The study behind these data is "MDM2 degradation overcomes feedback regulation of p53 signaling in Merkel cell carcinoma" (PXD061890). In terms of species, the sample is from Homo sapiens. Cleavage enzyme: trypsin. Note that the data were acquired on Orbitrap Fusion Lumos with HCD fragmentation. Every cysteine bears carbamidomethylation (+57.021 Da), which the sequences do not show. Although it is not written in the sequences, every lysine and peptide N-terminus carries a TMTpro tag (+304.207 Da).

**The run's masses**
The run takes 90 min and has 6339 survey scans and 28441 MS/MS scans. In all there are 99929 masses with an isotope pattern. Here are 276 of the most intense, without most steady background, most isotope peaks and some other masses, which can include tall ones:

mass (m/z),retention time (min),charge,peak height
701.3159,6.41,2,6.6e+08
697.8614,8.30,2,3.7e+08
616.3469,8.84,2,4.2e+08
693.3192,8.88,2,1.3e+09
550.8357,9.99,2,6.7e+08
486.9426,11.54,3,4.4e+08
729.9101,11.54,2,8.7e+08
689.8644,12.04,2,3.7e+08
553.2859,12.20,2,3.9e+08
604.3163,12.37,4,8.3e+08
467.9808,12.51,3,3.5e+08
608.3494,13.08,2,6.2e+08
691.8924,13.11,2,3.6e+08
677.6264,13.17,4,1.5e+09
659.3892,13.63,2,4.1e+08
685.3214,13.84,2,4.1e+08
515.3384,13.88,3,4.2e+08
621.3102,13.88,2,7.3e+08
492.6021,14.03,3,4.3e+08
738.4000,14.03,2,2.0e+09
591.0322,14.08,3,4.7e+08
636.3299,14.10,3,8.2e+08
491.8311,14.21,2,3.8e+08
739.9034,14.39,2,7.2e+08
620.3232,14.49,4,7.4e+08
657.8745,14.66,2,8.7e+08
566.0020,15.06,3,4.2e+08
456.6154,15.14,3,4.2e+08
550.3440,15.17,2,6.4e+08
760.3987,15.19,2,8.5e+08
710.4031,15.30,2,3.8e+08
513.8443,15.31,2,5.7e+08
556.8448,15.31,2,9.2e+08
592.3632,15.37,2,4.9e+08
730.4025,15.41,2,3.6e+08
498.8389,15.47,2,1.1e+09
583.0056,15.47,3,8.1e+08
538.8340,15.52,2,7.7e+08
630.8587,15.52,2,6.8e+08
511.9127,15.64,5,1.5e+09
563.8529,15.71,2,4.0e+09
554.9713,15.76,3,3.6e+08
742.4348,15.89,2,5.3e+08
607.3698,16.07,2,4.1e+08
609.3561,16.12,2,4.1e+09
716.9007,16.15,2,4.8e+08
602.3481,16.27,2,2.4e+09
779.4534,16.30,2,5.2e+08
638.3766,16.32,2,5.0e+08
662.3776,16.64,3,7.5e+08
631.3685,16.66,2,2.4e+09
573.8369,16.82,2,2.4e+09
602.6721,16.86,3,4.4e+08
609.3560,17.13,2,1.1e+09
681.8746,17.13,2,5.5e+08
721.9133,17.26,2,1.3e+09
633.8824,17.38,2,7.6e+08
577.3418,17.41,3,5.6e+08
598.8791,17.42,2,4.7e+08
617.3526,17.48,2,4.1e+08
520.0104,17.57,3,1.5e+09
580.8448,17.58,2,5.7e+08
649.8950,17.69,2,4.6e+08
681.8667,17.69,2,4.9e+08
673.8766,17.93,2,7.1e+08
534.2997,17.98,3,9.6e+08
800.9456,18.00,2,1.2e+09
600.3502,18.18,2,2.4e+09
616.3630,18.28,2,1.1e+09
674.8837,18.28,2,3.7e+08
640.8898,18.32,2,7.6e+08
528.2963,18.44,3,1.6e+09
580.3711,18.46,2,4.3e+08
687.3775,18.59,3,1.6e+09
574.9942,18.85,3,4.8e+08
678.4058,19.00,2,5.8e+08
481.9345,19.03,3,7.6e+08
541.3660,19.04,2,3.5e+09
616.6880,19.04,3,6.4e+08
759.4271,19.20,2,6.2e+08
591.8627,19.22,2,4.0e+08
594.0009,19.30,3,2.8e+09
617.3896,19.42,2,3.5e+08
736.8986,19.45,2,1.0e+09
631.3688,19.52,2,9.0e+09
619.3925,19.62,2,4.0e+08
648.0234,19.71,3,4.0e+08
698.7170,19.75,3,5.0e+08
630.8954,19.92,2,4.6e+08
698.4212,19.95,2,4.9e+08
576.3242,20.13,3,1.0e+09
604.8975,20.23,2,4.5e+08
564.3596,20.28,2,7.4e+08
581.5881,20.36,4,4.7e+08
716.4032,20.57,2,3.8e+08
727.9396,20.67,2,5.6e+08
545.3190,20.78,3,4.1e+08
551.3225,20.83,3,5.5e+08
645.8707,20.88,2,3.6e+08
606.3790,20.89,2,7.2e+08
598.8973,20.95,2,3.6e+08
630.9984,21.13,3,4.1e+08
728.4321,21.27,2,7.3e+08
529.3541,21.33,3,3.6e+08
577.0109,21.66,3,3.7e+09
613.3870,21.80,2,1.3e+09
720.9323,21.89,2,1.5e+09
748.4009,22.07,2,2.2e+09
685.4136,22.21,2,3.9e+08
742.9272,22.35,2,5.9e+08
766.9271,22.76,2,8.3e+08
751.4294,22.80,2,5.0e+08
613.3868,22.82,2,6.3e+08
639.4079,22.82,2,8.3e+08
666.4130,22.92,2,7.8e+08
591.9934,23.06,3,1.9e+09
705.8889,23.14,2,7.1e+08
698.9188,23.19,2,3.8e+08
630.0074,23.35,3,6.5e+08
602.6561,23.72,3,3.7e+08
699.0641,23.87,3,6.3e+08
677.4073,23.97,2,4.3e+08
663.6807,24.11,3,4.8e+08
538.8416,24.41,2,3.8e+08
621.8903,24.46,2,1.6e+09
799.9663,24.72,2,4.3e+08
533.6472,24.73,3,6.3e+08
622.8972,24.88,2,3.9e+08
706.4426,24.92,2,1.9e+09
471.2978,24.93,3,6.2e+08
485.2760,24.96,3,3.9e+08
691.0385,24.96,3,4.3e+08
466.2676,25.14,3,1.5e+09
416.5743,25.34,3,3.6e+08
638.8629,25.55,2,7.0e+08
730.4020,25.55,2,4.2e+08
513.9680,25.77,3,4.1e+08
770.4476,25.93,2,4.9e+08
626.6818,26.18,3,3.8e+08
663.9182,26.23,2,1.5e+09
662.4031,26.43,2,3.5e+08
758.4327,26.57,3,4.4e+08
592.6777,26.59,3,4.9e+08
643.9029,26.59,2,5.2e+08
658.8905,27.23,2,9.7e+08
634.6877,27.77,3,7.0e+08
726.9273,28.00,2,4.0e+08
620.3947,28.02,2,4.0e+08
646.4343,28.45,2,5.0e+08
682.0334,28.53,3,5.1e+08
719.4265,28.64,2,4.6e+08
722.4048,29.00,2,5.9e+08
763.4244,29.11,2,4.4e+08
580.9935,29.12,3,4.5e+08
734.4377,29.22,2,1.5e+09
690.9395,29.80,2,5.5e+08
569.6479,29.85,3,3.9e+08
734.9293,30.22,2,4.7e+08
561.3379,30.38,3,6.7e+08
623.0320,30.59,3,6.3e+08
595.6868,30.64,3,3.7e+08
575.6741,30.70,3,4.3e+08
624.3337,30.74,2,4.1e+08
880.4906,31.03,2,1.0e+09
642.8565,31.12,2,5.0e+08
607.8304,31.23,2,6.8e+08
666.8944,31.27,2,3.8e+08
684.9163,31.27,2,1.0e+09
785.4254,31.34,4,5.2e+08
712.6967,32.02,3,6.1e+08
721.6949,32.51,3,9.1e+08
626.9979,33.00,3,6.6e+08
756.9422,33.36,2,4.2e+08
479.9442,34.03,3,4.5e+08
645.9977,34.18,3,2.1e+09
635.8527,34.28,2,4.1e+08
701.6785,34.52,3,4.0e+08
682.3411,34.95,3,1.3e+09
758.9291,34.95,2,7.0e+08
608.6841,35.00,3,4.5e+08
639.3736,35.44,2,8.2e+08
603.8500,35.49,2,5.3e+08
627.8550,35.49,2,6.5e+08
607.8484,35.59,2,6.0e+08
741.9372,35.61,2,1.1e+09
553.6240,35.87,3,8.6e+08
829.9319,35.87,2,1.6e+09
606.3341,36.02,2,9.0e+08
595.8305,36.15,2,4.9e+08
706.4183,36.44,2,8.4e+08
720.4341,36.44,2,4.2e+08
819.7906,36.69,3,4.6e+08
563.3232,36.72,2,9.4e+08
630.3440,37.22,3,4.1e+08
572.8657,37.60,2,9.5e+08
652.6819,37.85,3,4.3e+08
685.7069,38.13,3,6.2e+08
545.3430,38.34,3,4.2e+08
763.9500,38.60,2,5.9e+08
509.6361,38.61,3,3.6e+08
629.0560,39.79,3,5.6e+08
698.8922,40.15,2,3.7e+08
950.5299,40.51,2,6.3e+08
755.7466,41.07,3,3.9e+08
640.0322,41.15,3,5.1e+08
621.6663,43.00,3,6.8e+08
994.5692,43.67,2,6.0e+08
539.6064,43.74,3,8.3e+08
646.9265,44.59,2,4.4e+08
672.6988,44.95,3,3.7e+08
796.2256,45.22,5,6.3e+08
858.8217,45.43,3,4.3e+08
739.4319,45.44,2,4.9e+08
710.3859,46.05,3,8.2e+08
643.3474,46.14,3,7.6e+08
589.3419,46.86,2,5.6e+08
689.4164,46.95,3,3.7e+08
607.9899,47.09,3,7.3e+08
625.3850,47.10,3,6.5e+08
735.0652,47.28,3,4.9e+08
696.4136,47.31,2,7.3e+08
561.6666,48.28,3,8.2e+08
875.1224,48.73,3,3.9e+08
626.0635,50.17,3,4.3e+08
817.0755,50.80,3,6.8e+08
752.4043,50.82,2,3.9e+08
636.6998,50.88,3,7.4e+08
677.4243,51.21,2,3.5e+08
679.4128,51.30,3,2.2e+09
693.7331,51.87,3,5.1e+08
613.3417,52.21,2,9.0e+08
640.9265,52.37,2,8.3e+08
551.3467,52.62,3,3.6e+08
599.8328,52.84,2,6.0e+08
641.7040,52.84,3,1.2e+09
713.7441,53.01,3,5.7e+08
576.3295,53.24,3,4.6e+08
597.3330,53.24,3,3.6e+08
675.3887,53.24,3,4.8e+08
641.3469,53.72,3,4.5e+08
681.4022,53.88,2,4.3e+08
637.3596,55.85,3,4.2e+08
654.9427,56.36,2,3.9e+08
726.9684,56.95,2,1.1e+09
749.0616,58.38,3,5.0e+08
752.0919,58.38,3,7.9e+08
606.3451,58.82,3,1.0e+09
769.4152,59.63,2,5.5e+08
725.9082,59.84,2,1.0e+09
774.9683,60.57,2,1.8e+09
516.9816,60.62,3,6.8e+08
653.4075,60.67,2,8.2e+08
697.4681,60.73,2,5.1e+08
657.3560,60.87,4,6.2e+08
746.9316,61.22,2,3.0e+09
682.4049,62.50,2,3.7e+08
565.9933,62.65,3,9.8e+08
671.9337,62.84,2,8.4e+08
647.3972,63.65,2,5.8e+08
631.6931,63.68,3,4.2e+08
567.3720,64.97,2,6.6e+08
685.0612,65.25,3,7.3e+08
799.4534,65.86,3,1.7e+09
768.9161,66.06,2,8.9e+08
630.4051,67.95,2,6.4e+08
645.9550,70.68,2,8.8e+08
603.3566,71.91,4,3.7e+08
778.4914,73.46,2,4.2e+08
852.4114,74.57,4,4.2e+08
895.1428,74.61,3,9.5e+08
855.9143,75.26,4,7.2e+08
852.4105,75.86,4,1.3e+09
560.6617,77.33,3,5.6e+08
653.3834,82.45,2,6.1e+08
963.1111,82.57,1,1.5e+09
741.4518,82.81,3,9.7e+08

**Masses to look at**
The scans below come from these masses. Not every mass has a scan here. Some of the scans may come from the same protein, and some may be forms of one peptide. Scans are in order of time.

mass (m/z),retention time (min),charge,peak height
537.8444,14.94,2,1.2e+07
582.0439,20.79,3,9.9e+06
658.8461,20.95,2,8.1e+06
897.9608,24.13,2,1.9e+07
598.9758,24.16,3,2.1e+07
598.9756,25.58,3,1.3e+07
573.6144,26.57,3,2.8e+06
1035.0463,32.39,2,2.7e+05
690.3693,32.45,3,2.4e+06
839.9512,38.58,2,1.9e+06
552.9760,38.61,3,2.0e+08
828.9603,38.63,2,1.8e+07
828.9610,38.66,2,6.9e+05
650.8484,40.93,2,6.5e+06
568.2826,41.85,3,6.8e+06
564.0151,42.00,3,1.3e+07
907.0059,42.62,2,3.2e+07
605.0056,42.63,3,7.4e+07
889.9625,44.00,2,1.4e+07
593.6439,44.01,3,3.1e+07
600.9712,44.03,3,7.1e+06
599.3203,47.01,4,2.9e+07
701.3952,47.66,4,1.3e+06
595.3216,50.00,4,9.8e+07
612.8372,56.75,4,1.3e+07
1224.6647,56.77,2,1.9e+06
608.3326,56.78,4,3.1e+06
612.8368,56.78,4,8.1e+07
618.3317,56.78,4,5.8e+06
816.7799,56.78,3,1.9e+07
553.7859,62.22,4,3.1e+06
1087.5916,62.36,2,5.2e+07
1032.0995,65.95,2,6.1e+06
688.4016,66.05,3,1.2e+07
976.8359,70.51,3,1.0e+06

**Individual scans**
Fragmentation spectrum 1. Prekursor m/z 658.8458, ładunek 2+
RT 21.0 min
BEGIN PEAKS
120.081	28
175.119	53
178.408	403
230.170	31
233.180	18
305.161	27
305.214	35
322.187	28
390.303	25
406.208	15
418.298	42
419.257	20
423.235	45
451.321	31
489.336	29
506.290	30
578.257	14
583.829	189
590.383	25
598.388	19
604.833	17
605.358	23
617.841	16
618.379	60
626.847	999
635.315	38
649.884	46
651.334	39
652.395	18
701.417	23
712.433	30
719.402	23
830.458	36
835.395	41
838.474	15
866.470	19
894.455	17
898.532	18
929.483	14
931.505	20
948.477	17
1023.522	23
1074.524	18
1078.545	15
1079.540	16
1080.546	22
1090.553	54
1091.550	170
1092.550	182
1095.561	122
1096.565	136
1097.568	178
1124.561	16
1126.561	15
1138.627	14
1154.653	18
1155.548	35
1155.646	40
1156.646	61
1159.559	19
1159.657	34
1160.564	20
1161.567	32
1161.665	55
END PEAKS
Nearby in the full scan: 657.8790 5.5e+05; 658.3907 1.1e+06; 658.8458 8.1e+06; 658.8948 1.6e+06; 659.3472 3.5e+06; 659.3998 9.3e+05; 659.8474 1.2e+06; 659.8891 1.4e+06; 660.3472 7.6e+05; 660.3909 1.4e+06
Best match: LAEM(ox)ETFR
Estimated confidence: fairly confident
Other possibilities: none
From: Ceramide transfer protein (CERT1, Q9Y5P4)
Annotated peaks:
immonium F: 120.081
y1: 175.119
y2-NH3: 305.161
whole tag: 305.214
y2: 322.187
a1: 390.303
y3-NH3: 406.208
b1: 418.298
y3: 423.235
b2: 489.336
a3: 590.383
b3: 618.379
precursor-CH4SO^2: 626.847
y5-CH4SO: 635.315
b4-CH4SO: 701.417
b5-CH4SO: 830.458
y7-CH4SO: 835.395
b5: 894.455
b6-CH4SO: 931.505
b7-H2O: 1124.561

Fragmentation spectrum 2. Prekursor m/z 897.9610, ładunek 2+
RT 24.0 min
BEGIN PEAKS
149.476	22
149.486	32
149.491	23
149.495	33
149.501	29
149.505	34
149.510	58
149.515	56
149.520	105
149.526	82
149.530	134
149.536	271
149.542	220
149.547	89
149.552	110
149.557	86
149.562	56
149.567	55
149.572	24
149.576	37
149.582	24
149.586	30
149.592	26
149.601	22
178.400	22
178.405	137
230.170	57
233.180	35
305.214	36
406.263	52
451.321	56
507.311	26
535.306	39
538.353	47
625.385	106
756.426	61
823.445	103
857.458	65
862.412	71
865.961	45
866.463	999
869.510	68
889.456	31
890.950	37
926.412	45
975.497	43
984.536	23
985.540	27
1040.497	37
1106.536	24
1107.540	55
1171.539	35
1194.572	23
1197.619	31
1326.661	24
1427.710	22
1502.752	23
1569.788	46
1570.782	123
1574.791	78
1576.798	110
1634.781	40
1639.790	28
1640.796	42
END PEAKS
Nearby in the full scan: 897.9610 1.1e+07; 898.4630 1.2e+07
Best match: TEM(ox)EDLMSSK
Estimated confidence: fairly confident
Other possibilities: none
From: Myosin-9 (MYH9, P35579)
Annotated peaks:
whole tag: 305.214
b1: 406.263
y1: 451.321
a2: 507.311
b2: 535.306
y2: 538.353
y3: 625.385
y4: 756.426
b5-CH4SO: 862.412
precursor-CH4SO^2: 865.961
y5: 869.510
b5: 926.412
b6-CH4SO: 975.497
y6: 984.536
y6 M+1: 985.540
b7-CH4SO: 1106.536

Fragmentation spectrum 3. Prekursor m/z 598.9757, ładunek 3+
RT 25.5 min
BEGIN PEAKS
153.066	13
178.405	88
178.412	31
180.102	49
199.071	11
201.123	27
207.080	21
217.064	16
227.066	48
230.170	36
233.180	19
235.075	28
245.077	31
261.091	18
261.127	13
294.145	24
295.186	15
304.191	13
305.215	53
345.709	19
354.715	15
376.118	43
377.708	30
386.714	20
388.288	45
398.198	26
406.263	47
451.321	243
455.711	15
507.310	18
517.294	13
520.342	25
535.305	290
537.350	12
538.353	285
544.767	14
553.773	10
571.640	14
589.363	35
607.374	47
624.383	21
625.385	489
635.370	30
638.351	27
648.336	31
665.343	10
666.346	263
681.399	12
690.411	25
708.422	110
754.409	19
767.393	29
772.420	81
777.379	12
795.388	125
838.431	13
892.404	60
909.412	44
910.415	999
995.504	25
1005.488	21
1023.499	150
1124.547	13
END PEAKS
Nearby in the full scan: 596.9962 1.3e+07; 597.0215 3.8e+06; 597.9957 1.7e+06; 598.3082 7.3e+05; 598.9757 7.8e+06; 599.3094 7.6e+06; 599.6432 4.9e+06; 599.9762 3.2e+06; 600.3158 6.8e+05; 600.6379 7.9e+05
Same neutral mass as scan 2, at another charge, but 2 min later. A modification may sit on another residue here, which would move the fragments between the two sites. Shared peaks include that scan's b1, b2, y1, y2 and y3.
Best match: TEMEDLM(ox)SSK
Estimated confidence: confident
Other possibilities: none
From: Myosin-9 (MYH9, P35579)
Annotated peaks:
int(M(ox)S-CO): 207.080
int(M(ox)S-H2O): 217.064
int(ED-H2O): 227.066
int(M(ox)S): 235.075
int(ED): 245.077
int(EM): 261.091
int(LM(ox)): 261.127
y3-H2O^2: 304.191
whole tag: 305.215
y4-CH4SO^2: 354.715
int(MED): 376.118
y4-H2O^2: 377.708
y4^2: 386.714
b1: 406.263
y1: 451.321
a2: 507.310
b2-H2O: 517.294
y2-H2O: 520.342
b2: 535.305
y2: 538.353
y3-H2O: 607.374
y3: 625.385
a3: 638.351
b3-H2O: 648.336
b3: 666.346
y4-CH4SO: 708.422
y4-H2O: 754.409
a4: 767.393
y4: 772.420
b4-H2O: 777.379
b4: 795.388
b5-H2O: 892.404
b5: 910.415
a6: 995.504
b6-H2O: 1005.488
b6: 1023.499

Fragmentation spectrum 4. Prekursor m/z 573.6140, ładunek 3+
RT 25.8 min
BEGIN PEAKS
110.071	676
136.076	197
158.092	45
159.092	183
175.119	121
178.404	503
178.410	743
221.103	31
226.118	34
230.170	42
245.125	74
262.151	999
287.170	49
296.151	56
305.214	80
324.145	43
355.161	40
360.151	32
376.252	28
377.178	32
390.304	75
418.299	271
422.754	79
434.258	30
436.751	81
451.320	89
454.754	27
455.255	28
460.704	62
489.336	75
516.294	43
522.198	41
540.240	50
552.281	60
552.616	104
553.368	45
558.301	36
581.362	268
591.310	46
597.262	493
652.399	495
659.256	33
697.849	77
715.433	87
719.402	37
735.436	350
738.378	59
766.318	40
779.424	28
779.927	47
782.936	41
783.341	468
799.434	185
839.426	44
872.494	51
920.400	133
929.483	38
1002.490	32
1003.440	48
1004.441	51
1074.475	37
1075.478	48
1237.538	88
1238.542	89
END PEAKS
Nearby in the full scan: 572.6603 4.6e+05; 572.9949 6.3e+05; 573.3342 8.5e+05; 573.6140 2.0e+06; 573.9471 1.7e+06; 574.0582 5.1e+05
Best match: IYAM(ox)HWGYDSR
Estimated confidence: confident
Other possibilities: none
From: Guanine nucleotide-binding protein subunit beta-4 (GNB4, Q9HAV0)
Annotated peaks:
immonium H: 110.071
immonium Y: 136.076
y1-NH3: 158.092
immonium W: 159.092
y1: 175.119
y2-NH3: 245.125
y2: 262.151
int(HW-CO): 296.151
whole tag: 305.214
int(HW): 324.145
y3-NH3: 360.151
y3: 377.178
a1: 390.304
b1: 418.299
y7^2: 460.704
int(WGYD): 522.198
y4: 540.240
precursor-CH4SO^3: 552.281
precursor-CH4SO^3 M+1: 552.616
a2: 553.368
b2: 581.362
y5: 597.262
b3: 652.399
b4-CH4SO: 735.436
y6-NH3: 766.318
y6: 783.341
b4: 799.434
b5-CH4SO: 872.494
y7: 920.400
y8-CH4SO: 1003.440
y8-CH4SO M+1: 1004.441
y9-CH4SO: 1074.475
y9-CH4SO M+1: 1075.478
y10-CH4SO: 1237.538
y10-CH4SO M+1: 1238.542

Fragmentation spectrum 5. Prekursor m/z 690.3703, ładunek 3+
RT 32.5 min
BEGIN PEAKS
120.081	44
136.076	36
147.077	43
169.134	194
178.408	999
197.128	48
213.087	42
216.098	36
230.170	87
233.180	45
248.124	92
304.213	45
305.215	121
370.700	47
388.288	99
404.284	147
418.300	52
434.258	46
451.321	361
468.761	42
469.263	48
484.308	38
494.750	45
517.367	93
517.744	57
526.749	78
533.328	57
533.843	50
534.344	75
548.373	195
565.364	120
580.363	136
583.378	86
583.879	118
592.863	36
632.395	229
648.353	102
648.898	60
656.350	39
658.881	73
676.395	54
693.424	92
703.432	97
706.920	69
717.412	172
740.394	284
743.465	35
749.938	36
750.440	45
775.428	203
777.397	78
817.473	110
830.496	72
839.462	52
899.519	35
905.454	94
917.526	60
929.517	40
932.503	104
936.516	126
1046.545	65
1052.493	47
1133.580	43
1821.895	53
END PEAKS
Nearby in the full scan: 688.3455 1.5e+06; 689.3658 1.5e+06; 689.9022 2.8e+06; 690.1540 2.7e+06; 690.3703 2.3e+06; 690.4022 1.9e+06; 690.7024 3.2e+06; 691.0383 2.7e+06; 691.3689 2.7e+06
Best match: VLDANDNSPVCEK
Estimated confidence: fairly confident
Other possibilities: none
From: Protocadherin Fat 1 (FAT1, Q14517)
Annotated peaks:
whole tag: 305.215
y3^2: 370.700
b1: 404.284
y1: 451.321
y5^2: 468.761
y5^2 M+1: 469.263
b2: 517.367
y2: 580.363
b3: 632.395
b4: 703.432
y3: 740.394
b5: 817.473
y4: 839.462
b6: 932.503
y5: 936.516
b7: 1046.545
b8: 1133.580

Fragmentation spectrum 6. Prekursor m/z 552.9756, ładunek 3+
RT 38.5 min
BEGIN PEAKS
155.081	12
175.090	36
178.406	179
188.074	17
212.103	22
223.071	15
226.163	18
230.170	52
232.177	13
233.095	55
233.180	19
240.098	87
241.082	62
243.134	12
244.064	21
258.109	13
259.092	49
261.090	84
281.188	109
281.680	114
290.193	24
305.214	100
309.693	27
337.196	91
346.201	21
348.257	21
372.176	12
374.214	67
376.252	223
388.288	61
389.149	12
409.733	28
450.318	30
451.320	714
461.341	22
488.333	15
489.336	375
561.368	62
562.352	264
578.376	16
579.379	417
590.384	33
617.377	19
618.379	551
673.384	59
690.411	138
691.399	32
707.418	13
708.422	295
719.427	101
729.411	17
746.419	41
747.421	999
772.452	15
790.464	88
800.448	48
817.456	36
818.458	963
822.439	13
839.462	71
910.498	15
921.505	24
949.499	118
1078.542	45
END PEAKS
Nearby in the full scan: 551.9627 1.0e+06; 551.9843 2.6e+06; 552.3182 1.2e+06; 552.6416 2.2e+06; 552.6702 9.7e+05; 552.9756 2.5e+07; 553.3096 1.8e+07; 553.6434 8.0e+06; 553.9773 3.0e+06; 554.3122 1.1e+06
Best match: ALEEAMEQK
Estimated confidence: confident
Other possibilities: none
From: Myosin-9 (MYH9, P35579)
Annotated peaks:
y1^2: 226.163
int(ME-CO): 233.095
int(EQ-H2O): 240.098
int(EE-H2O): 241.082
int(LE): 243.134
int(EQ): 258.109
int(EE): 259.092
int(ME): 261.090
y2-NH3^2: 281.680
y2^2: 290.193
whole tag: 305.214
y3-NH3^2: 346.201
a1: 348.257
int(LEE): 372.176
b1: 376.252
int(MEQ): 389.149
y1: 451.320
a2: 461.341
b2: 489.336
y2-H2O: 561.368
y2-NH3: 562.352
y2: 579.379
a3: 590.384
b3: 618.379
y3-H2O: 690.411
y3-NH3: 691.399
y3: 708.422
a4: 719.427
b4-H2O: 729.411
b4: 747.421
a5: 790.464
b5-H2O: 800.448
b5: 818.458
y4-NH3: 822.439
y4: 839.462
y5: 910.498
a6: 921.505
b6: 949.499
b7: 1078.542

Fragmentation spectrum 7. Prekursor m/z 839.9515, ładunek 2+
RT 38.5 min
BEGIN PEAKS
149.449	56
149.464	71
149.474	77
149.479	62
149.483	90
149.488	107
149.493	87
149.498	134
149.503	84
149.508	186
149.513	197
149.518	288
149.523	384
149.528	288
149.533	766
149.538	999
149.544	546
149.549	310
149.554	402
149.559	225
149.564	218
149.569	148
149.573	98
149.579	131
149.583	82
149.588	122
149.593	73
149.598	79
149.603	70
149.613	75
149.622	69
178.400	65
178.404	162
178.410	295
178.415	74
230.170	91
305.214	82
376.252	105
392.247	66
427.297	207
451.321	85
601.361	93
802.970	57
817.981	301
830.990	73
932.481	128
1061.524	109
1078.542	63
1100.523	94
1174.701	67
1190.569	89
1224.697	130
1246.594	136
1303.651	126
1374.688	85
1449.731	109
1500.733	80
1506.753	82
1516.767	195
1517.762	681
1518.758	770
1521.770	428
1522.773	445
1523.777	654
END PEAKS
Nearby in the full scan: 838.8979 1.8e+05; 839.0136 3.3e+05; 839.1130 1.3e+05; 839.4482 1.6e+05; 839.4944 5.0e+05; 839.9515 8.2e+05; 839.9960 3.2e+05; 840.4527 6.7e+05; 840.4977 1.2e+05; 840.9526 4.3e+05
Best match: ALEEAMEQK + a sodium ion in place of a proton (+21.982 Da) (site open)
Estimated confidence: tentative
Other possibilities: none
From: Myosin-9 (MYH9, P35579), if the peptide is right
Annotated peaks:
whole tag: 305.214
b1: 376.252
y1: 451.321
y5: 932.481
y6: 1061.524
b7: 1100.523
y7: 1190.569
y8: 1303.651

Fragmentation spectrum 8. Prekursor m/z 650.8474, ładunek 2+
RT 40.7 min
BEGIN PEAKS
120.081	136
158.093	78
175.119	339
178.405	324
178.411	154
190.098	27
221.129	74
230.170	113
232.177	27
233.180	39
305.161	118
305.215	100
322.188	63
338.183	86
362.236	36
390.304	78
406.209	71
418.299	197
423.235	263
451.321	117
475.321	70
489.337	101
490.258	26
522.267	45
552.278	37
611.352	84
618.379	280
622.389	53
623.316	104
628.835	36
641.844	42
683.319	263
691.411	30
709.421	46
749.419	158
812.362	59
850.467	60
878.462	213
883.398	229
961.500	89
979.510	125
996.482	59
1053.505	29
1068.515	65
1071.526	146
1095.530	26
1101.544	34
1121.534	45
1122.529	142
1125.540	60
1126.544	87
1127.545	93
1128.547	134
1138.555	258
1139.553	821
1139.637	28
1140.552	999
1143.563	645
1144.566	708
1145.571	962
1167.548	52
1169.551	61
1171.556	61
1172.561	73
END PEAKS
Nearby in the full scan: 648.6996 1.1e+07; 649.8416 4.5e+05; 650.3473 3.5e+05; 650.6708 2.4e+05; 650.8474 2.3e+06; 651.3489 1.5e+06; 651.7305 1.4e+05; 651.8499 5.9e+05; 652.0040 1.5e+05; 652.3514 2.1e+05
Compared with scan 1, this peptide measures about 16.00 Da lighter. The peaks in common include that scan's b1, b2, b3, y1, y2 and y3. Moved by the same mass: scan 1's b5 to 878.462.
Best match: LAEMETFR
Estimated confidence: confident
Other possibilities: none
From: Ceramide transfer protein (CERT1, Q9Y5P4)
Annotated peaks:
immonium F: 120.081
y1-NH3: 158.093
y1: 175.119
y2-NH3: 305.161
whole tag: 305.215
y2: 322.188
a1: 390.304
y3-NH3: 406.209
b1: 418.299
y3: 423.235
b2: 489.337
y4: 552.278
b3: 618.379
precursor-H2O^2: 641.844
y5: 683.319
b4: 749.419
y6: 812.362
a5: 850.467
b5: 878.462
y7: 883.398
b6-H2O: 961.500
b6: 979.510

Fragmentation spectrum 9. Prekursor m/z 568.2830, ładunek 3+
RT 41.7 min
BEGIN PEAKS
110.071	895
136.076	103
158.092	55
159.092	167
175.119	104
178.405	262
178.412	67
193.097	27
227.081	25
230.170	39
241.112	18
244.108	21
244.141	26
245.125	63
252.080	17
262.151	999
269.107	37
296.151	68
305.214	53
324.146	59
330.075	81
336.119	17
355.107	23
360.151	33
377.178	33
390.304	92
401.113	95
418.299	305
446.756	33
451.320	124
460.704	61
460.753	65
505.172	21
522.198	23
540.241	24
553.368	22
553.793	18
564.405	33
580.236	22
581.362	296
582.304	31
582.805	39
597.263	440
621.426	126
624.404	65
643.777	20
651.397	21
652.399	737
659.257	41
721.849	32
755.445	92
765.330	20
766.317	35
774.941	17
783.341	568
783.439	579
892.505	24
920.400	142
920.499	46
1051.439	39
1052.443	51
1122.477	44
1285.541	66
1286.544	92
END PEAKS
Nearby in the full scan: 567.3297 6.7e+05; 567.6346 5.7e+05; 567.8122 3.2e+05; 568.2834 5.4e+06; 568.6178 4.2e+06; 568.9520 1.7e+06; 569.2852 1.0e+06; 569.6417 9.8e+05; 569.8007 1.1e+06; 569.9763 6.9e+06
Against scan 4, the neutral mass is about 15.99 Da lighter. The peaks in common include that scan's y1, y2, y3, y4, y5, y6, y7 and y7^2. Moved by the same mass: that scan's b4 to 783.439.
Best match: IYAMHWGYDSR
Estimated confidence: confident
Other possibilities: none
From: Guanine nucleotide-binding protein subunit beta-4 (GNB4, Q9HAV0)
Annotated peaks:
immonium H: 110.071
immonium Y: 136.076
y1-NH3: 158.092
immonium W: 159.092
y1: 175.119
int(MH-CO): 241.112
int(WG): 244.108
y2-H2O: 244.141
y2-NH3: 245.125
y2: 262.151
int(MH): 269.107
int(HW-CO): 296.151
whole tag: 305.214
int(HW): 324.146
int(GYD): 336.119
y3-NH3: 360.151
y3: 377.178
a1: 390.304
b1: 418.299
y7^2: 460.704
b5^2: 460.753
int(WGYD): 522.198
y4: 540.241
a2: 553.368
b6^2: 553.793
y5-NH3: 580.236
b2: 581.362
b7^2: 582.304
b7^2 M+1: 582.805
y5: 597.263
a3: 624.404
b3: 652.399
a4: 755.445
y6-H2O: 765.330
y6-NH3: 766.317
y6: 783.341
b4: 783.439
a5: 892.505
y7: 920.400
b5: 920.499
y8: 1051.439
y8 M+1: 1052.443
y9: 1122.477
y10: 1285.541
y10 M+1: 1286.544

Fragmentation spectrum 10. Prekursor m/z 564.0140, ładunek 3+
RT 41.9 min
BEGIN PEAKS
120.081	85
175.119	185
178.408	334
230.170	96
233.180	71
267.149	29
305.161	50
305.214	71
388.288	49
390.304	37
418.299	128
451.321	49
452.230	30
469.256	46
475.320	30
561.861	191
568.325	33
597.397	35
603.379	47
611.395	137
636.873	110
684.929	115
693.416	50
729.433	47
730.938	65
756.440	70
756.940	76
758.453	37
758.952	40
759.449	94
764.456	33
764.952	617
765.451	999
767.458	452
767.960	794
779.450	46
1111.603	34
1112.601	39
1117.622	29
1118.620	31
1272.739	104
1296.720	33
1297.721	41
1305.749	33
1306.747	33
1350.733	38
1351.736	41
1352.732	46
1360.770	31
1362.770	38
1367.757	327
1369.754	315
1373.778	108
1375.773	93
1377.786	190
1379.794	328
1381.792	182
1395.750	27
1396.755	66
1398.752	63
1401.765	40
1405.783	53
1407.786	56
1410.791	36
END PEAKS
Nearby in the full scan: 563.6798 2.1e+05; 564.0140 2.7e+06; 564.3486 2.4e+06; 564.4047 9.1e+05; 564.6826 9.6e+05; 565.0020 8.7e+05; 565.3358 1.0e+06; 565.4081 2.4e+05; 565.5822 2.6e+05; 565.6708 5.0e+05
Best match: IGQSKVFFR
Estimated confidence: confident
Other possibilities: none
From: Myosin-9 (MYH9, P35579)
Annotated peaks:
immonium F: 120.081
y1: 175.119
y2-NH3: 305.161
whole tag: 305.214
a1: 390.304
b1: 418.299
y3-NH3: 452.230
y3: 469.256
b2: 475.320
b5^2: 561.861
y4: 568.325
b3: 603.379
b6^2: 611.395
y8^2: 636.873
b7^2: 684.929
y8: 1272.739

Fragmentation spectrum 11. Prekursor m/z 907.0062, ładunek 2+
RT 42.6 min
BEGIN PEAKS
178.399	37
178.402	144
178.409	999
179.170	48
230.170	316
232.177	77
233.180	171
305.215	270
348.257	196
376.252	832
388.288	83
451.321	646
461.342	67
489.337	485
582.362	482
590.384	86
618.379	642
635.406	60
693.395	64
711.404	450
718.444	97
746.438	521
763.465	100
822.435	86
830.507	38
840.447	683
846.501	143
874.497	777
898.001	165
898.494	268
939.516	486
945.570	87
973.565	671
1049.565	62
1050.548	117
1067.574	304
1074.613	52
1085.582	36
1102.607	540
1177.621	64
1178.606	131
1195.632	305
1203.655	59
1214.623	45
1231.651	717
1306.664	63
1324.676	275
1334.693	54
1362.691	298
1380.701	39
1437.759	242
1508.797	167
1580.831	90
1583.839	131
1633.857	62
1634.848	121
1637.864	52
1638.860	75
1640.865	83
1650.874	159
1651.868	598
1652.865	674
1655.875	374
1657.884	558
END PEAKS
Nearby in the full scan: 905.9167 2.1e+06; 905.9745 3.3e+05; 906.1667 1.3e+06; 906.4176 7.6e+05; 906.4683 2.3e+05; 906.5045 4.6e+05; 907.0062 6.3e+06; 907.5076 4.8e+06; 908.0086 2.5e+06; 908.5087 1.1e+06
Best match: ALEQQVEEMK
Estimated confidence: confident
Other possibilities: none
From: Myosin-9 (MYH9, P35579)
Annotated peaks:
whole tag: 305.215
a1: 348.257
b1: 376.252
y1: 451.321
a2: 461.342
b2: 489.337
y2: 582.362
a3: 590.384
b3: 618.379
y3-H2O: 693.395
y3: 711.404
a4: 718.444
b4: 746.438
y4-H2O: 822.435
y4: 840.447
a5: 846.501
b5: 874.497
precursor-H2O^2: 898.001
precursor-NH3^2: 898.494
y5: 939.516
a6: 945.570
b6: 973.565
y6-H2O: 1049.565
y6-NH3: 1050.548
y6: 1067.574
a7: 1074.613
b7-NH3: 1085.582
b7: 1102.607
y7-H2O: 1177.621
y7-NH3: 1178.606
y7: 1195.632
a8: 1203.655
b8-NH3: 1214.623
b8: 1231.651
y8-H2O: 1306.664
y8: 1324.676
a9: 1334.693
b9: 1362.691
y9: 1437.759

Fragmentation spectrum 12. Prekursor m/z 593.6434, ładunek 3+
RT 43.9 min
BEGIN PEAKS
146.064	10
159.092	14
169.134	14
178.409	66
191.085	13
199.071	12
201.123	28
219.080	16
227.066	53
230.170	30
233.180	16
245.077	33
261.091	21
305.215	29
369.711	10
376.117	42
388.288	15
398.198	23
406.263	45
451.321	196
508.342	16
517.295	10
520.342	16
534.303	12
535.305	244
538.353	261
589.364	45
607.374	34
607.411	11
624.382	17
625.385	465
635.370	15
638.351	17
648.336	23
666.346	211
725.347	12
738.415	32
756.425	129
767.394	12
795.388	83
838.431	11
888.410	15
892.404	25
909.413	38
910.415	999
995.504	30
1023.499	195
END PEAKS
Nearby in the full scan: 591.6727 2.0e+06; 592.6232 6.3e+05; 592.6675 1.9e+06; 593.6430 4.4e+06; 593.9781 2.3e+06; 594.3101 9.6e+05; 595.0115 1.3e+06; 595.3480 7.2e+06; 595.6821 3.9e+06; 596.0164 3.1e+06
Compared with scan 3, the neutral mass is about 16.00 Da lighter. Shared peaks include that scan's b2, b3, b4, b5, b6, y1, y2 and y3. Moved by the same mass: scan 3's y4 to 756.425.
Best match: TEMEDLMSSK
Estimated confidence: confident
Other possibilities: none
From: Myosin-9 (MYH9, P35579)
Annotated peaks:
int(MS-CO): 191.085
int(MS): 219.080
int(ED-H2O): 227.066
int(ED): 245.077
int(EM): 261.091
whole tag: 305.215
y4-H2O^2: 369.711
int(MED): 376.117
b1: 406.263
y1: 451.321
b2-H2O: 517.295
y2-H2O: 520.342
b2: 535.305
y2: 538.353
y3-H2O: 607.374
y3: 625.385
a3: 638.351
b3-H2O: 648.336
b3: 666.346
y4-H2O: 738.415
y4: 756.425
a4: 767.394
b4: 795.388
b5-H2O: 892.404
b5: 910.415
a6: 995.504
b6: 1023.499

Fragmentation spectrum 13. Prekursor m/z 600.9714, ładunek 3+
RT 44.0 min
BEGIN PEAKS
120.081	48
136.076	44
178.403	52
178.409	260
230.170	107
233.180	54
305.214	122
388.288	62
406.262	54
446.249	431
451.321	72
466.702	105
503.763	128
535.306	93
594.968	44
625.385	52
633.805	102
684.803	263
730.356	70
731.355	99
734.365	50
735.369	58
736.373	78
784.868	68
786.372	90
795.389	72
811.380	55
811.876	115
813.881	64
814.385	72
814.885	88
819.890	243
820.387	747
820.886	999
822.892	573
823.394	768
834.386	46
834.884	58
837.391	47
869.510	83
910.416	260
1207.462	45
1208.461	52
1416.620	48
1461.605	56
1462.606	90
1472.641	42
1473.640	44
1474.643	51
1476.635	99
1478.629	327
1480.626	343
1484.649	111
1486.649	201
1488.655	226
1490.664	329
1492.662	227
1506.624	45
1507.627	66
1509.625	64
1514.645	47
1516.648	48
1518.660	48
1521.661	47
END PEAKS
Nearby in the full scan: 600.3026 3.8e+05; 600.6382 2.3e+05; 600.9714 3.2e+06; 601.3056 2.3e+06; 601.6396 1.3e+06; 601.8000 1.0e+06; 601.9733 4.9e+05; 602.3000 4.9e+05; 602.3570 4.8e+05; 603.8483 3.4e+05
Best match: TEMEDLMSSK + a sodium ion in place of a proton (+21.982 Da) (site open)
Estimated confidence: tentative
Other possibilities: none
From: Myosin-9 (MYH9, P35579), if the peptide is right
Annotated peaks:
whole tag: 305.214
b1: 406.262
y1: 451.321
y6^2: 503.763
b2: 535.306
precursor-H2O^3: 594.968
y3: 625.385
y8^2: 633.805
b4: 795.389
y5: 869.510

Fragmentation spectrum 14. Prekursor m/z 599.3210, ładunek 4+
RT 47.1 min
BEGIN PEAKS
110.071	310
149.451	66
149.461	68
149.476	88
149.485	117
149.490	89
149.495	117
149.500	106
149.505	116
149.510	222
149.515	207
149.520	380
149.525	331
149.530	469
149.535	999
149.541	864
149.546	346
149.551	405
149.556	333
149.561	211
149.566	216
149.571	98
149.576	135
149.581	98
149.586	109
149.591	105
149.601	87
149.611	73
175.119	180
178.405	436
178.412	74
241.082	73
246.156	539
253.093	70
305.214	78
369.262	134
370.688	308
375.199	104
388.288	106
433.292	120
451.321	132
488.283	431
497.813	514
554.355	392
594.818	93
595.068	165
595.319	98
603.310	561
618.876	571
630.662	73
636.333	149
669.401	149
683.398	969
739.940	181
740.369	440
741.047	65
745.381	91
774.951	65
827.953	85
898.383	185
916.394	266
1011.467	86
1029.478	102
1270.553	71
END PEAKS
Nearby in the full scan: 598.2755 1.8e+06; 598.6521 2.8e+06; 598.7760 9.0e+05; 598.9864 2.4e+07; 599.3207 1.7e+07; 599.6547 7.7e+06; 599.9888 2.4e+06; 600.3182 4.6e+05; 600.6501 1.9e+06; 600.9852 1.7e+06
Best match: KQELEEICH(ox)DLEAR
Estimated confidence: leaning
Other possibilities: none
From: Myosin-9 (MYH9, P35579), if the peptide is right
Annotated peaks:
immonium H: 110.071
y1: 175.119
y2: 246.156
whole tag: 305.214
b1^2: 369.262
y3: 375.199
b2^2: 433.292
y4: 488.283
b3^2: 497.813
b4^2: 554.355
precursor-H2O^4: 594.818
precursor-NH3^4: 595.068
precursor-NH3^4 M+1: 595.319
y5: 603.310
b5^2: 618.876
b10^3: 636.333
b6^2: 683.398
b7^2: 739.940
y7-H2O: 898.383
y7: 916.394
y8-H2O: 1011.467
y8: 1029.478

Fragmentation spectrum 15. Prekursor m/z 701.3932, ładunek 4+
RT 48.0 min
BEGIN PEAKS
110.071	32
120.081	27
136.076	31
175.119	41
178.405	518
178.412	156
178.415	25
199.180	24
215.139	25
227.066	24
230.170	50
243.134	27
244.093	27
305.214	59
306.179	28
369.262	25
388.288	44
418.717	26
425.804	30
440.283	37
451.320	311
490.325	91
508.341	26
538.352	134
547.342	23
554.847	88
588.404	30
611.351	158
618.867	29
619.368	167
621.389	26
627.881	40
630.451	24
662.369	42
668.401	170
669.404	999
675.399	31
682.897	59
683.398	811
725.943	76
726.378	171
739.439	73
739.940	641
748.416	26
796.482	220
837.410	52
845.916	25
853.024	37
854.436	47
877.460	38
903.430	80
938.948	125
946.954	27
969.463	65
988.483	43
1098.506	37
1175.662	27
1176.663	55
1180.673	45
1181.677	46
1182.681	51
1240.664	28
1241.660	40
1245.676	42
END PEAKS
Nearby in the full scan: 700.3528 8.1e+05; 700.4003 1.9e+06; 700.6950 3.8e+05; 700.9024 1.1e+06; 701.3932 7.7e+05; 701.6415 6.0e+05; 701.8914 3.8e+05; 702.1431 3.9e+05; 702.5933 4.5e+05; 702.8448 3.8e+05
Best match: KLEEEQIILEDQN(deam)CK
Estimated confidence: confident
Other possibilities: none
From: Myosin-9 (MYH9, P35579)
Annotated peaks:
int(LE-CO): 215.139
int(LE): 243.134
int(DQ): 244.093
whole tag: 305.214
y2^2: 306.179
b1^2: 369.262
b2^2: 425.804
y1: 451.320
b3^2: 490.325
b4^2: 554.847
y2: 611.351
b5^2: 619.368
b6^2: 683.398
y3: 726.378
b7^2: 739.940
b8^2: 796.482
y4-NH3: 837.410
b9^2: 853.024
y4: 854.436
y5: 969.463
y6: 1098.506

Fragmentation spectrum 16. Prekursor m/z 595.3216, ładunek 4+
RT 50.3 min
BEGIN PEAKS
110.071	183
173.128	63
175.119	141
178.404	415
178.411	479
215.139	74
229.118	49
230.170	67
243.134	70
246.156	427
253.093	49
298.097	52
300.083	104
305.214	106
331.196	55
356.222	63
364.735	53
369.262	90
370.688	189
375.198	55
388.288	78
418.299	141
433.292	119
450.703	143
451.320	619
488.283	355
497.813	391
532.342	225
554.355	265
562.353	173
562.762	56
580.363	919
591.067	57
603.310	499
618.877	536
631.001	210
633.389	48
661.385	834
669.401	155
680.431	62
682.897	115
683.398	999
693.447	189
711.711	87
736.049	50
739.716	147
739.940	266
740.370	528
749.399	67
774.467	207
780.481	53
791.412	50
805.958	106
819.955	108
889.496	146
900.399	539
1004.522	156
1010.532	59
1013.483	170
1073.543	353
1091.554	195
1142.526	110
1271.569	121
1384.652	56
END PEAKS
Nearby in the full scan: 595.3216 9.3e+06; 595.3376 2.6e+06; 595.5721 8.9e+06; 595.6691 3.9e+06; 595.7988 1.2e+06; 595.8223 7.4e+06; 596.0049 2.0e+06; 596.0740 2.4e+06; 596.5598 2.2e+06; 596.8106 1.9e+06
Best match: KQELEEICHDLEAR
Estimated confidence: confident
Other possibilities: none
From: Myosin-9 (MYH9, P35579)
Annotated peaks:
immonium H: 110.071
y1: 175.119
int(EL-CO): 215.139
int(DL): 229.118
int(EL): 243.134
y2: 246.156
int(HD): 253.093
int(CH): 298.097
whole tag: 305.214
b1^2: 369.262
y6^2: 370.688
y3: 375.198
b2^2: 433.292
y7^2: 450.703
y4: 488.283
b3^2: 497.813
b4^2: 554.355
y9-H2O^2: 562.762
precursor-NH3^4: 591.067
y5: 603.310
b5^2: 618.877
b10^3: 631.001
b6^2: 683.398
b12^3: 711.711
b7^2: 739.940
y6: 740.370
b8^2: 819.955
y7: 900.399
y8: 1013.483
y9: 1142.526
y10: 1271.569
y11: 1384.652

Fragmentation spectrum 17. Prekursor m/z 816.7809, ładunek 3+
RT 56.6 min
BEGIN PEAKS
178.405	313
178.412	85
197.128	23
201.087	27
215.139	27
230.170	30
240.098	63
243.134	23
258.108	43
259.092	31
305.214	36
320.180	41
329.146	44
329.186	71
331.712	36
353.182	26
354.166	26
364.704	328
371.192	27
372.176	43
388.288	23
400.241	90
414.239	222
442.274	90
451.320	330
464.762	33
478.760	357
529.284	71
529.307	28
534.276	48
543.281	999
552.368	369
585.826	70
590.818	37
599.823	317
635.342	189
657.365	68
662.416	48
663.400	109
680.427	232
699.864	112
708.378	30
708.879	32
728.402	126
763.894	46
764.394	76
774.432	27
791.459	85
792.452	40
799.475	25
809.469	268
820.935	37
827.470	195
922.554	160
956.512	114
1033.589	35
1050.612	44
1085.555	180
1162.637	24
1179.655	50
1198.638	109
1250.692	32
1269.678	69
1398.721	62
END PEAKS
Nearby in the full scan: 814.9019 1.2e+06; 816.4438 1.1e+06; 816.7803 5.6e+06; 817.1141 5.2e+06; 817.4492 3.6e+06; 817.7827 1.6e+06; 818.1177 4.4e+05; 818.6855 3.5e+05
Best match: HSQAVEELAEQLEQTK
Estimated confidence: confident
Other possibilities: none
From: Myosin-9 (MYH9, P35579)
Annotated peaks:
int(AE): 201.087
int(EL-CO): 215.139
int(EQ-H2O): 240.098
int(EL): 243.134
int(EQ): 258.108
int(EE): 259.092
whole tag: 305.214
b3-H2O^2: 320.180
int(AEQ): 329.146
b3^2: 329.186
y3-H2O^2: 331.712
int(EQL-H2O): 353.182
int(EEL-H2O): 354.166
b4^2: 364.704
int(EQL): 371.192
int(EEL): 372.176
b5^2: 414.239
b1: 442.274
y1: 451.320
b6^2: 478.760
b2: 529.307
b7-H2O^2: 534.276
b7^2: 543.281
y2: 552.368
b8-H2O^2: 590.818
b8^2: 599.823
b9^2: 635.342
b3: 657.365
y3-H2O: 662.416
y3-NH3: 663.400
y3: 680.427
b10^2: 699.864
b4: 728.402
b11^2: 763.894
b11^2 M+1: 764.394
y4-H2O: 791.459
a5: 799.475
y4: 809.469
b5: 827.470
y5: 922.554
b6: 956.512
y6-NH3: 1033.589
y6: 1050.612
b7: 1085.555
y7-NH3: 1162.637
y7: 1179.655
b8: 1198.638
y8: 1250.692
b9: 1269.678
b10: 1398.721

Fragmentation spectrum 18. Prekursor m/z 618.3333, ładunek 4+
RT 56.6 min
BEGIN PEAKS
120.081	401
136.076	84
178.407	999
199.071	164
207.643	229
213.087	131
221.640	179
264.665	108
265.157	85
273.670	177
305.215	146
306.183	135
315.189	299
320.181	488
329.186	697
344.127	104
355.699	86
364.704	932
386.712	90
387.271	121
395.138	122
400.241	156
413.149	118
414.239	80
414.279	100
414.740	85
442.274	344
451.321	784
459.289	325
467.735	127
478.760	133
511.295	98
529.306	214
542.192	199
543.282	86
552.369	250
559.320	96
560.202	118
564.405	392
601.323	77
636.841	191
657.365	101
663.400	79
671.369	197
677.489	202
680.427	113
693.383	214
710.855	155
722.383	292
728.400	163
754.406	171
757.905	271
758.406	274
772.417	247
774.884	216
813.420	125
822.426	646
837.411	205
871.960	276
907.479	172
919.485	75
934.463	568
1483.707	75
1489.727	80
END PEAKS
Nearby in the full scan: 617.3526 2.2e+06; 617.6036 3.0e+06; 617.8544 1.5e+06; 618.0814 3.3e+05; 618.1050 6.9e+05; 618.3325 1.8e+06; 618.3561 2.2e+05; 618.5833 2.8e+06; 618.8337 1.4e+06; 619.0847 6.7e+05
Compared with scan 17, this peptide measures about 21.98 Da heavier. Recurring here: scan 17's b4, b4^2, b5^2, b6^2, b7^2, y1, y2 and y3. Shifted by that mass, divided by the ion's charge: that scan's b10^2 to 710.855, b11^2 to 774.884.
Best match: HSQAVEELAEQLEQTK + a sodium ion in place of a proton (+21.982 Da) (site open)
Estimated confidence: fairly confident
Other possibilities: none
From: Myosin-9 (MYH9, P35579)
Annotated peaks:
b1^2: 221.640
b2^2: 265.157
whole tag: 305.215
b3-H2O^2: 320.181
b3^2: 329.186
b4-H2O^2: 355.699
b4^2: 364.704
b5^2: 414.239
a1: 414.279
b5^2 M+1: 414.740
b1: 442.274
y1: 451.321
b6^2: 478.760
b2-H2O: 511.295
b2: 529.306
b7^2: 543.282
y2: 552.369
y7^2: 601.323
y8^2: 636.841
b3: 657.365
y3-NH3: 663.400
y3: 680.427
y9^2: 693.383
b10^2: 710.855
b4: 728.400
y10^2: 757.905
y10^2 M+1: 758.406
b11^2: 774.884
y11-H2O^2: 813.420
y11^2: 822.426
y12^2: 871.960
y13^2: 907.479

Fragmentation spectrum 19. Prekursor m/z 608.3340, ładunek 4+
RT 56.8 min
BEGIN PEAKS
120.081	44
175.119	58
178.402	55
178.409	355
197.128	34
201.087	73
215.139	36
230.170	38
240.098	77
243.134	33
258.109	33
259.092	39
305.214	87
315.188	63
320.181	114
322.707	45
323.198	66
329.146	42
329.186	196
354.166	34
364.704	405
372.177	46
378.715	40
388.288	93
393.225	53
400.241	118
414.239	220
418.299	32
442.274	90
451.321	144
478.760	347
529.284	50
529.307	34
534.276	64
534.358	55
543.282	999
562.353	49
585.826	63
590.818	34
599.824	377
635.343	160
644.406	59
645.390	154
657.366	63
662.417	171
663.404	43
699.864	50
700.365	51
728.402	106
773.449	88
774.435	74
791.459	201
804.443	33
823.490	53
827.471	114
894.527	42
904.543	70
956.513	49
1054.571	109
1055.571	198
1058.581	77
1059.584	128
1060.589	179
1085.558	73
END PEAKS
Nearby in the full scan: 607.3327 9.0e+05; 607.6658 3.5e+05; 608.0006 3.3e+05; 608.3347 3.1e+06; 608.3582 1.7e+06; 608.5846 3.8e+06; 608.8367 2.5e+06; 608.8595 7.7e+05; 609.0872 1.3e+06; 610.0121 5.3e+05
Compared with scan 17, this peptide measures about 18.01 Da lighter. Recurring here: scan 17's b6, b6^2, b7, b7^2, b8^2, b9^2, b10^2 and y1. Moved by the same mass: that scan's y2 to 534.358, y3 to 662.417, y4 to 791.459, y5 to 904.543.
Best match: HSQAVEELAEQLEQT(-h2o)K
Estimated confidence: fairly confident
Other possibilities: none
From: Myosin-9 (MYH9, P35579)
Annotated peaks:
int(AE): 201.087
int(EL-CO): 215.139
int(EQ-H2O): 240.098
int(EL): 243.134
int(EQ): 258.109
int(EE): 259.092
whole tag: 305.214
b3-H2O^2: 320.181
y3-H2O^2: 322.707
y3-NH3^2: 323.198
int(AEQ): 329.146
b3^2: 329.186
int(EEL-H2O): 354.166
b4^2: 364.704
int(EEL): 372.177
b5^2: 414.239
b1: 442.274
y1: 451.321
b6^2: 478.760
b2: 529.307
b7-H2O^2: 534.276
y2: 534.358
b7^2: 543.282
b8-H2O^2: 590.818
b8^2: 599.824
b9^2: 635.343
y3-H2O: 644.406
y3-NH3: 645.390
b3: 657.366
y3: 662.417
b10^2: 699.864
b10^2 M+1: 700.365
b4: 728.402
y4-H2O: 773.449
y4-NH3: 774.435
y4: 791.459
b5: 827.471
y5: 904.543
b6: 956.513
b7: 1085.558

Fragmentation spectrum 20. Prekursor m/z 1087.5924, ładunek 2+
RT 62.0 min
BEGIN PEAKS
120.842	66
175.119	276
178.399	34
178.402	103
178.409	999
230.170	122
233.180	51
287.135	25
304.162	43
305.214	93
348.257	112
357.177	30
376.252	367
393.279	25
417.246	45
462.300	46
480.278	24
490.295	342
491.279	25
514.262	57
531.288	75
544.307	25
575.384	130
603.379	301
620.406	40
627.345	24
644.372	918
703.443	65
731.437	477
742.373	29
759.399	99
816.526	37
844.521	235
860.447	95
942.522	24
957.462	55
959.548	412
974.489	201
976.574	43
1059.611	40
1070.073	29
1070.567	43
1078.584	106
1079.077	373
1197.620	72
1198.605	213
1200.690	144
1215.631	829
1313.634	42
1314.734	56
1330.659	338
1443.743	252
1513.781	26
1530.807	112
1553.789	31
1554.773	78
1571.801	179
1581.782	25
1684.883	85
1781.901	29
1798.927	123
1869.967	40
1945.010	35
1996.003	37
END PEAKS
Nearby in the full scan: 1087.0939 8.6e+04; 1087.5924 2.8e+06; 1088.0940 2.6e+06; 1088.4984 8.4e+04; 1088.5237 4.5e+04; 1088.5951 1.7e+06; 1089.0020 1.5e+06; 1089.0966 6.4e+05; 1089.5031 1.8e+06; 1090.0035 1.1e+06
Best match: ANLQIDQINTDLNLER
Estimated confidence: confident
Other possibilities: none
From: Myosin-9 (MYH9, P35579)
Annotated peaks:
y1: 175.119
y2-NH3: 287.135
y2: 304.162
whole tag: 305.214
a1: 348.257
int(QID): 357.177
b1: 376.252
y3: 417.246
a2: 462.300
b2: 490.295
y4-NH3: 514.262
y4: 531.288
a3: 575.384
b3: 603.379
y5-NH3: 627.345
y5: 644.372
a4: 703.443
b4: 731.437
y6-NH3: 742.373
y6: 759.399
a5: 816.526
b5: 844.521
y7: 860.447
b6-NH3: 942.522
y8-NH3: 957.462
b6: 959.548
y8: 974.489
precursor-H2O^2: 1078.584
precursor-NH3^2: 1079.077
y10-H2O: 1197.620
y10-NH3: 1198.605
b8: 1200.690
y10: 1215.631
y11-NH3: 1313.634
b9: 1314.734
y11: 1330.659
y12: 1443.743
b11-NH3: 1513.781
b11: 1530.807
y13-H2O: 1553.789
y13-NH3: 1554.773
y13: 1571.801
y14: 1684.883
y15-NH3: 1781.901
y15: 1798.927

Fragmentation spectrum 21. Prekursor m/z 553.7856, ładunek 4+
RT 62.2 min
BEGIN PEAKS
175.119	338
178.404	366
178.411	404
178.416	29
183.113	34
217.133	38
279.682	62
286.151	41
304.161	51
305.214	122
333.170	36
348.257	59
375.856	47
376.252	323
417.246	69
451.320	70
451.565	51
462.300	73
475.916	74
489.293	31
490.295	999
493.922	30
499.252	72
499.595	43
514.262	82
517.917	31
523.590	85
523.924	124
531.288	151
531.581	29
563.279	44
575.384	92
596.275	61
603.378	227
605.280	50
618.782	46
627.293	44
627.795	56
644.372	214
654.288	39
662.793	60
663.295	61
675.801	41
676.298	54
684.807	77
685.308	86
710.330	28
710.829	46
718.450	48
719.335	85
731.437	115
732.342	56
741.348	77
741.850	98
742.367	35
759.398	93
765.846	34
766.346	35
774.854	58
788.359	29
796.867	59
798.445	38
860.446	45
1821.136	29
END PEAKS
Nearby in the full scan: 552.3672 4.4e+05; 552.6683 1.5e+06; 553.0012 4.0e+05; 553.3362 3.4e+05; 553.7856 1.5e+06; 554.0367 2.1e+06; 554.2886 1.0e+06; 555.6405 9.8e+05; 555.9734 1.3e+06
Against scan 20, this peptide measures about 37.94 Da heavier. Shared peaks include scan 20's b4, y1, y2, y3, y4, y5, y6 and y7.
Best match: ANLQIDQINTDLNLER with a calcium ion in place of two protons (+37.947 Da) (unlocalised)
Estimated confidence: fairly confident
Other possibilities: none
From: Myosin-9 (MYH9, P35579)
Annotated peaks:
y1: 175.119
y2-H2O: 286.151
y2: 304.161
whole tag: 305.214
a1: 348.257
b1: 376.252
y3: 417.246
a2: 462.300
b2: 490.295
y4-NH3: 514.262
y4: 531.288
a3: 575.384
b3: 603.378
y5: 644.372
y11-H2O^2: 675.801
y11-NH3^2: 676.298
y11^2: 684.807
y11^2 M+1: 685.308
b4: 731.437
y12-H2O^2: 732.342
y12^2: 741.348
y12^2 M+1: 741.850
y6-NH3: 742.367
y6: 759.398
y13-NH3^2: 796.867
y7: 860.446

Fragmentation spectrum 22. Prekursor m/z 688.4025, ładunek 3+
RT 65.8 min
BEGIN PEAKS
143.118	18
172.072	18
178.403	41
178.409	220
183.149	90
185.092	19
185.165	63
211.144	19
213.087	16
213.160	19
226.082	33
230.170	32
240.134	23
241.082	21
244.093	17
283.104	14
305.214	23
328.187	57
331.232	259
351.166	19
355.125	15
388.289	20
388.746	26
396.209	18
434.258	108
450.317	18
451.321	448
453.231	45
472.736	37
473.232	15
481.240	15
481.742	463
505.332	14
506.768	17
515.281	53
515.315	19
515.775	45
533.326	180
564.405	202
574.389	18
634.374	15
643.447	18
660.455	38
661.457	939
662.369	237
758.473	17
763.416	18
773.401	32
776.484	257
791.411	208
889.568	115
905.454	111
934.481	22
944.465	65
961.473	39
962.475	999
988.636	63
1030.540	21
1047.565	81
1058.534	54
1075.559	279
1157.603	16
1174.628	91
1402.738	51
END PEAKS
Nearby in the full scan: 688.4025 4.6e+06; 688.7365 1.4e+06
Best match: EVEENGIVLDPLK
Estimated confidence: confident
Other possibilities: none
From: Ceramide transfer protein (CERT1, Q9Y5P4)
Annotated peaks:
int(NG): 172.072
int(PL-CO): 183.149
int(DP-CO): 185.092
int(IV-CO): 185.165
int(PL): 211.144
int(DP): 213.087
int(IV): 213.160
int(EN-H2O): 226.082
int(EN): 244.093
whole tag: 305.214
int(VLD): 328.187
y3^2: 331.232
y4^2: 388.746
b1: 434.258
y1: 451.321
a2: 505.332
b2-H2O: 515.315
b2: 533.326
y2: 564.405
a3: 634.374
y3-H2O: 643.447
y3: 661.457
b3: 662.369
y4-H2O: 758.473
a4: 763.416
b4-H2O: 773.401
y4: 776.484
b4: 791.411
y5: 889.568
b5: 905.454
a6: 934.481
b6-H2O: 944.465
b6: 962.475
y6: 988.636
a7: 1047.565
b7-NH3: 1058.534
b7: 1075.559
b8-NH3: 1157.603
b8: 1174.628
b10: 1402.738

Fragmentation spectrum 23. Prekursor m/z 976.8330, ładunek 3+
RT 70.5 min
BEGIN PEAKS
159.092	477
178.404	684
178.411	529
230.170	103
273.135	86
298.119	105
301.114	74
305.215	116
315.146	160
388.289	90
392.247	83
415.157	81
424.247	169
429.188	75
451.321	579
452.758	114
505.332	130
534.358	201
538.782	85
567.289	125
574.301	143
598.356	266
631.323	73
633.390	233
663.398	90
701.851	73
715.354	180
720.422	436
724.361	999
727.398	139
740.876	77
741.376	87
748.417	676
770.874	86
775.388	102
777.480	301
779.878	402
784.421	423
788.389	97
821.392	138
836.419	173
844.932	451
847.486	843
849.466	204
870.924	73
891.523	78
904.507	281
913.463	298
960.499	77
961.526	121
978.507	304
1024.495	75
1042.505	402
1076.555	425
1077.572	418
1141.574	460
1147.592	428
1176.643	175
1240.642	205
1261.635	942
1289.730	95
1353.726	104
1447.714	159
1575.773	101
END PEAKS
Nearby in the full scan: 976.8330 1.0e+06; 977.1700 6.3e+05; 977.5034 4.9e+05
Best match: SLQDVGGDANWQLVVEEGEM(ox)K
Estimated confidence: confident
Other possibilities: none
From: Ceramide transfer protein (CERT1, Q9Y5P4)
Annotated peaks:
immonium W: 159.092
int(DAN): 301.114
whole tag: 305.215
int(WQ): 315.146
b1: 392.247
int(NWQ): 429.188
y1: 451.321
b2: 505.332
y2-CH4SO: 534.358
y2: 598.356
b3: 633.390
y3-CH4SO: 663.398
a4: 720.422
y3: 727.398
b4: 748.417
y4: 784.421
b5: 847.486
y5-CH4SO: 849.466
b6: 904.507
y5: 913.463
b7: 961.526
y6-CH4SO: 978.507
y6-H2O: 1024.495
y6: 1042.505
b8: 1076.555
y7-CH4SO: 1077.572
y7: 1141.574
b9: 1147.592
y8-CH4SO: 1176.643
y8: 1240.642
b10: 1261.635
y9-CH4SO: 1289.730
y9: 1353.726
b11: 1447.714
b12: 1575.773

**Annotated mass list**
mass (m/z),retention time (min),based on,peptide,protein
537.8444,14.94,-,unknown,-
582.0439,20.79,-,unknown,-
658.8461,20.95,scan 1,LAEM(ox)ETFR,CERT1
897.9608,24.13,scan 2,TEM(ox)EDLMSSK,MYH9
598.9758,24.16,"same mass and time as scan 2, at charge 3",TEM(ox)EDLMSSK,MYH9
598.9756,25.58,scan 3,TEMEDLM(ox)SSK,MYH9
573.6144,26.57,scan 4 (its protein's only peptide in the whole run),IYAM(ox)HWGYDSR,GNB4 (rests on one peptide)
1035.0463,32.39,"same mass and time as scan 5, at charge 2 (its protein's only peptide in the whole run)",VLDANDNSPVCEK,FAT1 (rests on one peptide)
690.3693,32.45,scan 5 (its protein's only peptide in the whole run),VLDANDNSPVCEK,FAT1 (rests on one peptide)
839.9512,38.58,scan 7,"ALEEAMEQK plus a sodium ion in place of a proton (+21.982 Da), site not determined (only a guess)","MYH9, if the peptide is right"
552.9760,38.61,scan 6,ALEEAMEQK,MYH9
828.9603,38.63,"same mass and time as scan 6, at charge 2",ALEEAMEQK,MYH9
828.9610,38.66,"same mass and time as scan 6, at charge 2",ALEEAMEQK,MYH9
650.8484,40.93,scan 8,LAEMETFR,CERT1
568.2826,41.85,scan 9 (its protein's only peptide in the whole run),IYAMHWGYDSR,GNB4 (rests on one peptide)
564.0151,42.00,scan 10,IGQSKVFFR,MYH9
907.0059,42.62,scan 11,ALEQQVEEMK,MYH9
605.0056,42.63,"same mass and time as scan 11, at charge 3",ALEQQVEEMK,MYH9
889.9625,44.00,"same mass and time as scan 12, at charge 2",TEMEDLMSSK,MYH9
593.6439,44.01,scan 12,TEMEDLMSSK,MYH9
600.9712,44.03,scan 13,"TEMEDLMSSK plus a sodium ion in place of a proton (+21.982 Da), site not determined (only a guess)","MYH9, if the peptide is right"
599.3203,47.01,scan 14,KQELEEICH(ox)DLEAR (uncertain),"MYH9, if the peptide is right"
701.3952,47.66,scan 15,KLEEEQIILEDQN(deam)CK,MYH9
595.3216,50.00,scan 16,KQELEEICHDLEAR,MYH9
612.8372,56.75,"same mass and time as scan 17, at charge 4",HSQAVEELAEQLEQTK,MYH9
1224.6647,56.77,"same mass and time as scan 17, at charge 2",HSQAVEELAEQLEQTK,MYH9
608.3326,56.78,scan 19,HSQAVEELAEQLEQT(-h2o)K,MYH9
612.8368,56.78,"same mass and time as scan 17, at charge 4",HSQAVEELAEQLEQTK,MYH9
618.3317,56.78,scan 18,HSQAVEELAEQLEQTK with a sodium ion in place of a proton (+21.982 Da) (unlocalised),MYH9
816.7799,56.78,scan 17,HSQAVEELAEQLEQTK,MYH9
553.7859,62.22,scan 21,"ANLQIDQINTDLNLER, carrying a calcium ion in place of two protons (+37.947 Da) at an undetermined site",MYH9
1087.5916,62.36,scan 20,ANLQIDQINTDLNLER,MYH9
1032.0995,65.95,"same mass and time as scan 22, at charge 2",EVEENGIVLDPLK,CERT1
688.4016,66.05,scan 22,EVEENGIVLDPLK,CERT1
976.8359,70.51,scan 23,SLQDVGGDANWQLVVEEGEM(ox)K,CERT1

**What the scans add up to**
- Scans 1, 8, 22 and 23: 3 peptides of Ceramide transfer protein (CERT1, Q9Y5P4). These scans cover residues 161-168, 408-428 and 433-445 of its 624 residues.
- Scans 2, 3, 6, 10, 11, 12, 15, 16, 17, 18, 19, 20 and 21: 8 peptides of Myosin-9 (MYH9, P35579). These scans cover residues 756-764, 910-923, 975-989, 1194-1209, 1484-1492, 1504-1513, 1529-1538 and 1755-1770 of its 1960 residues. Scans 7, 13 and 14 may belong here too.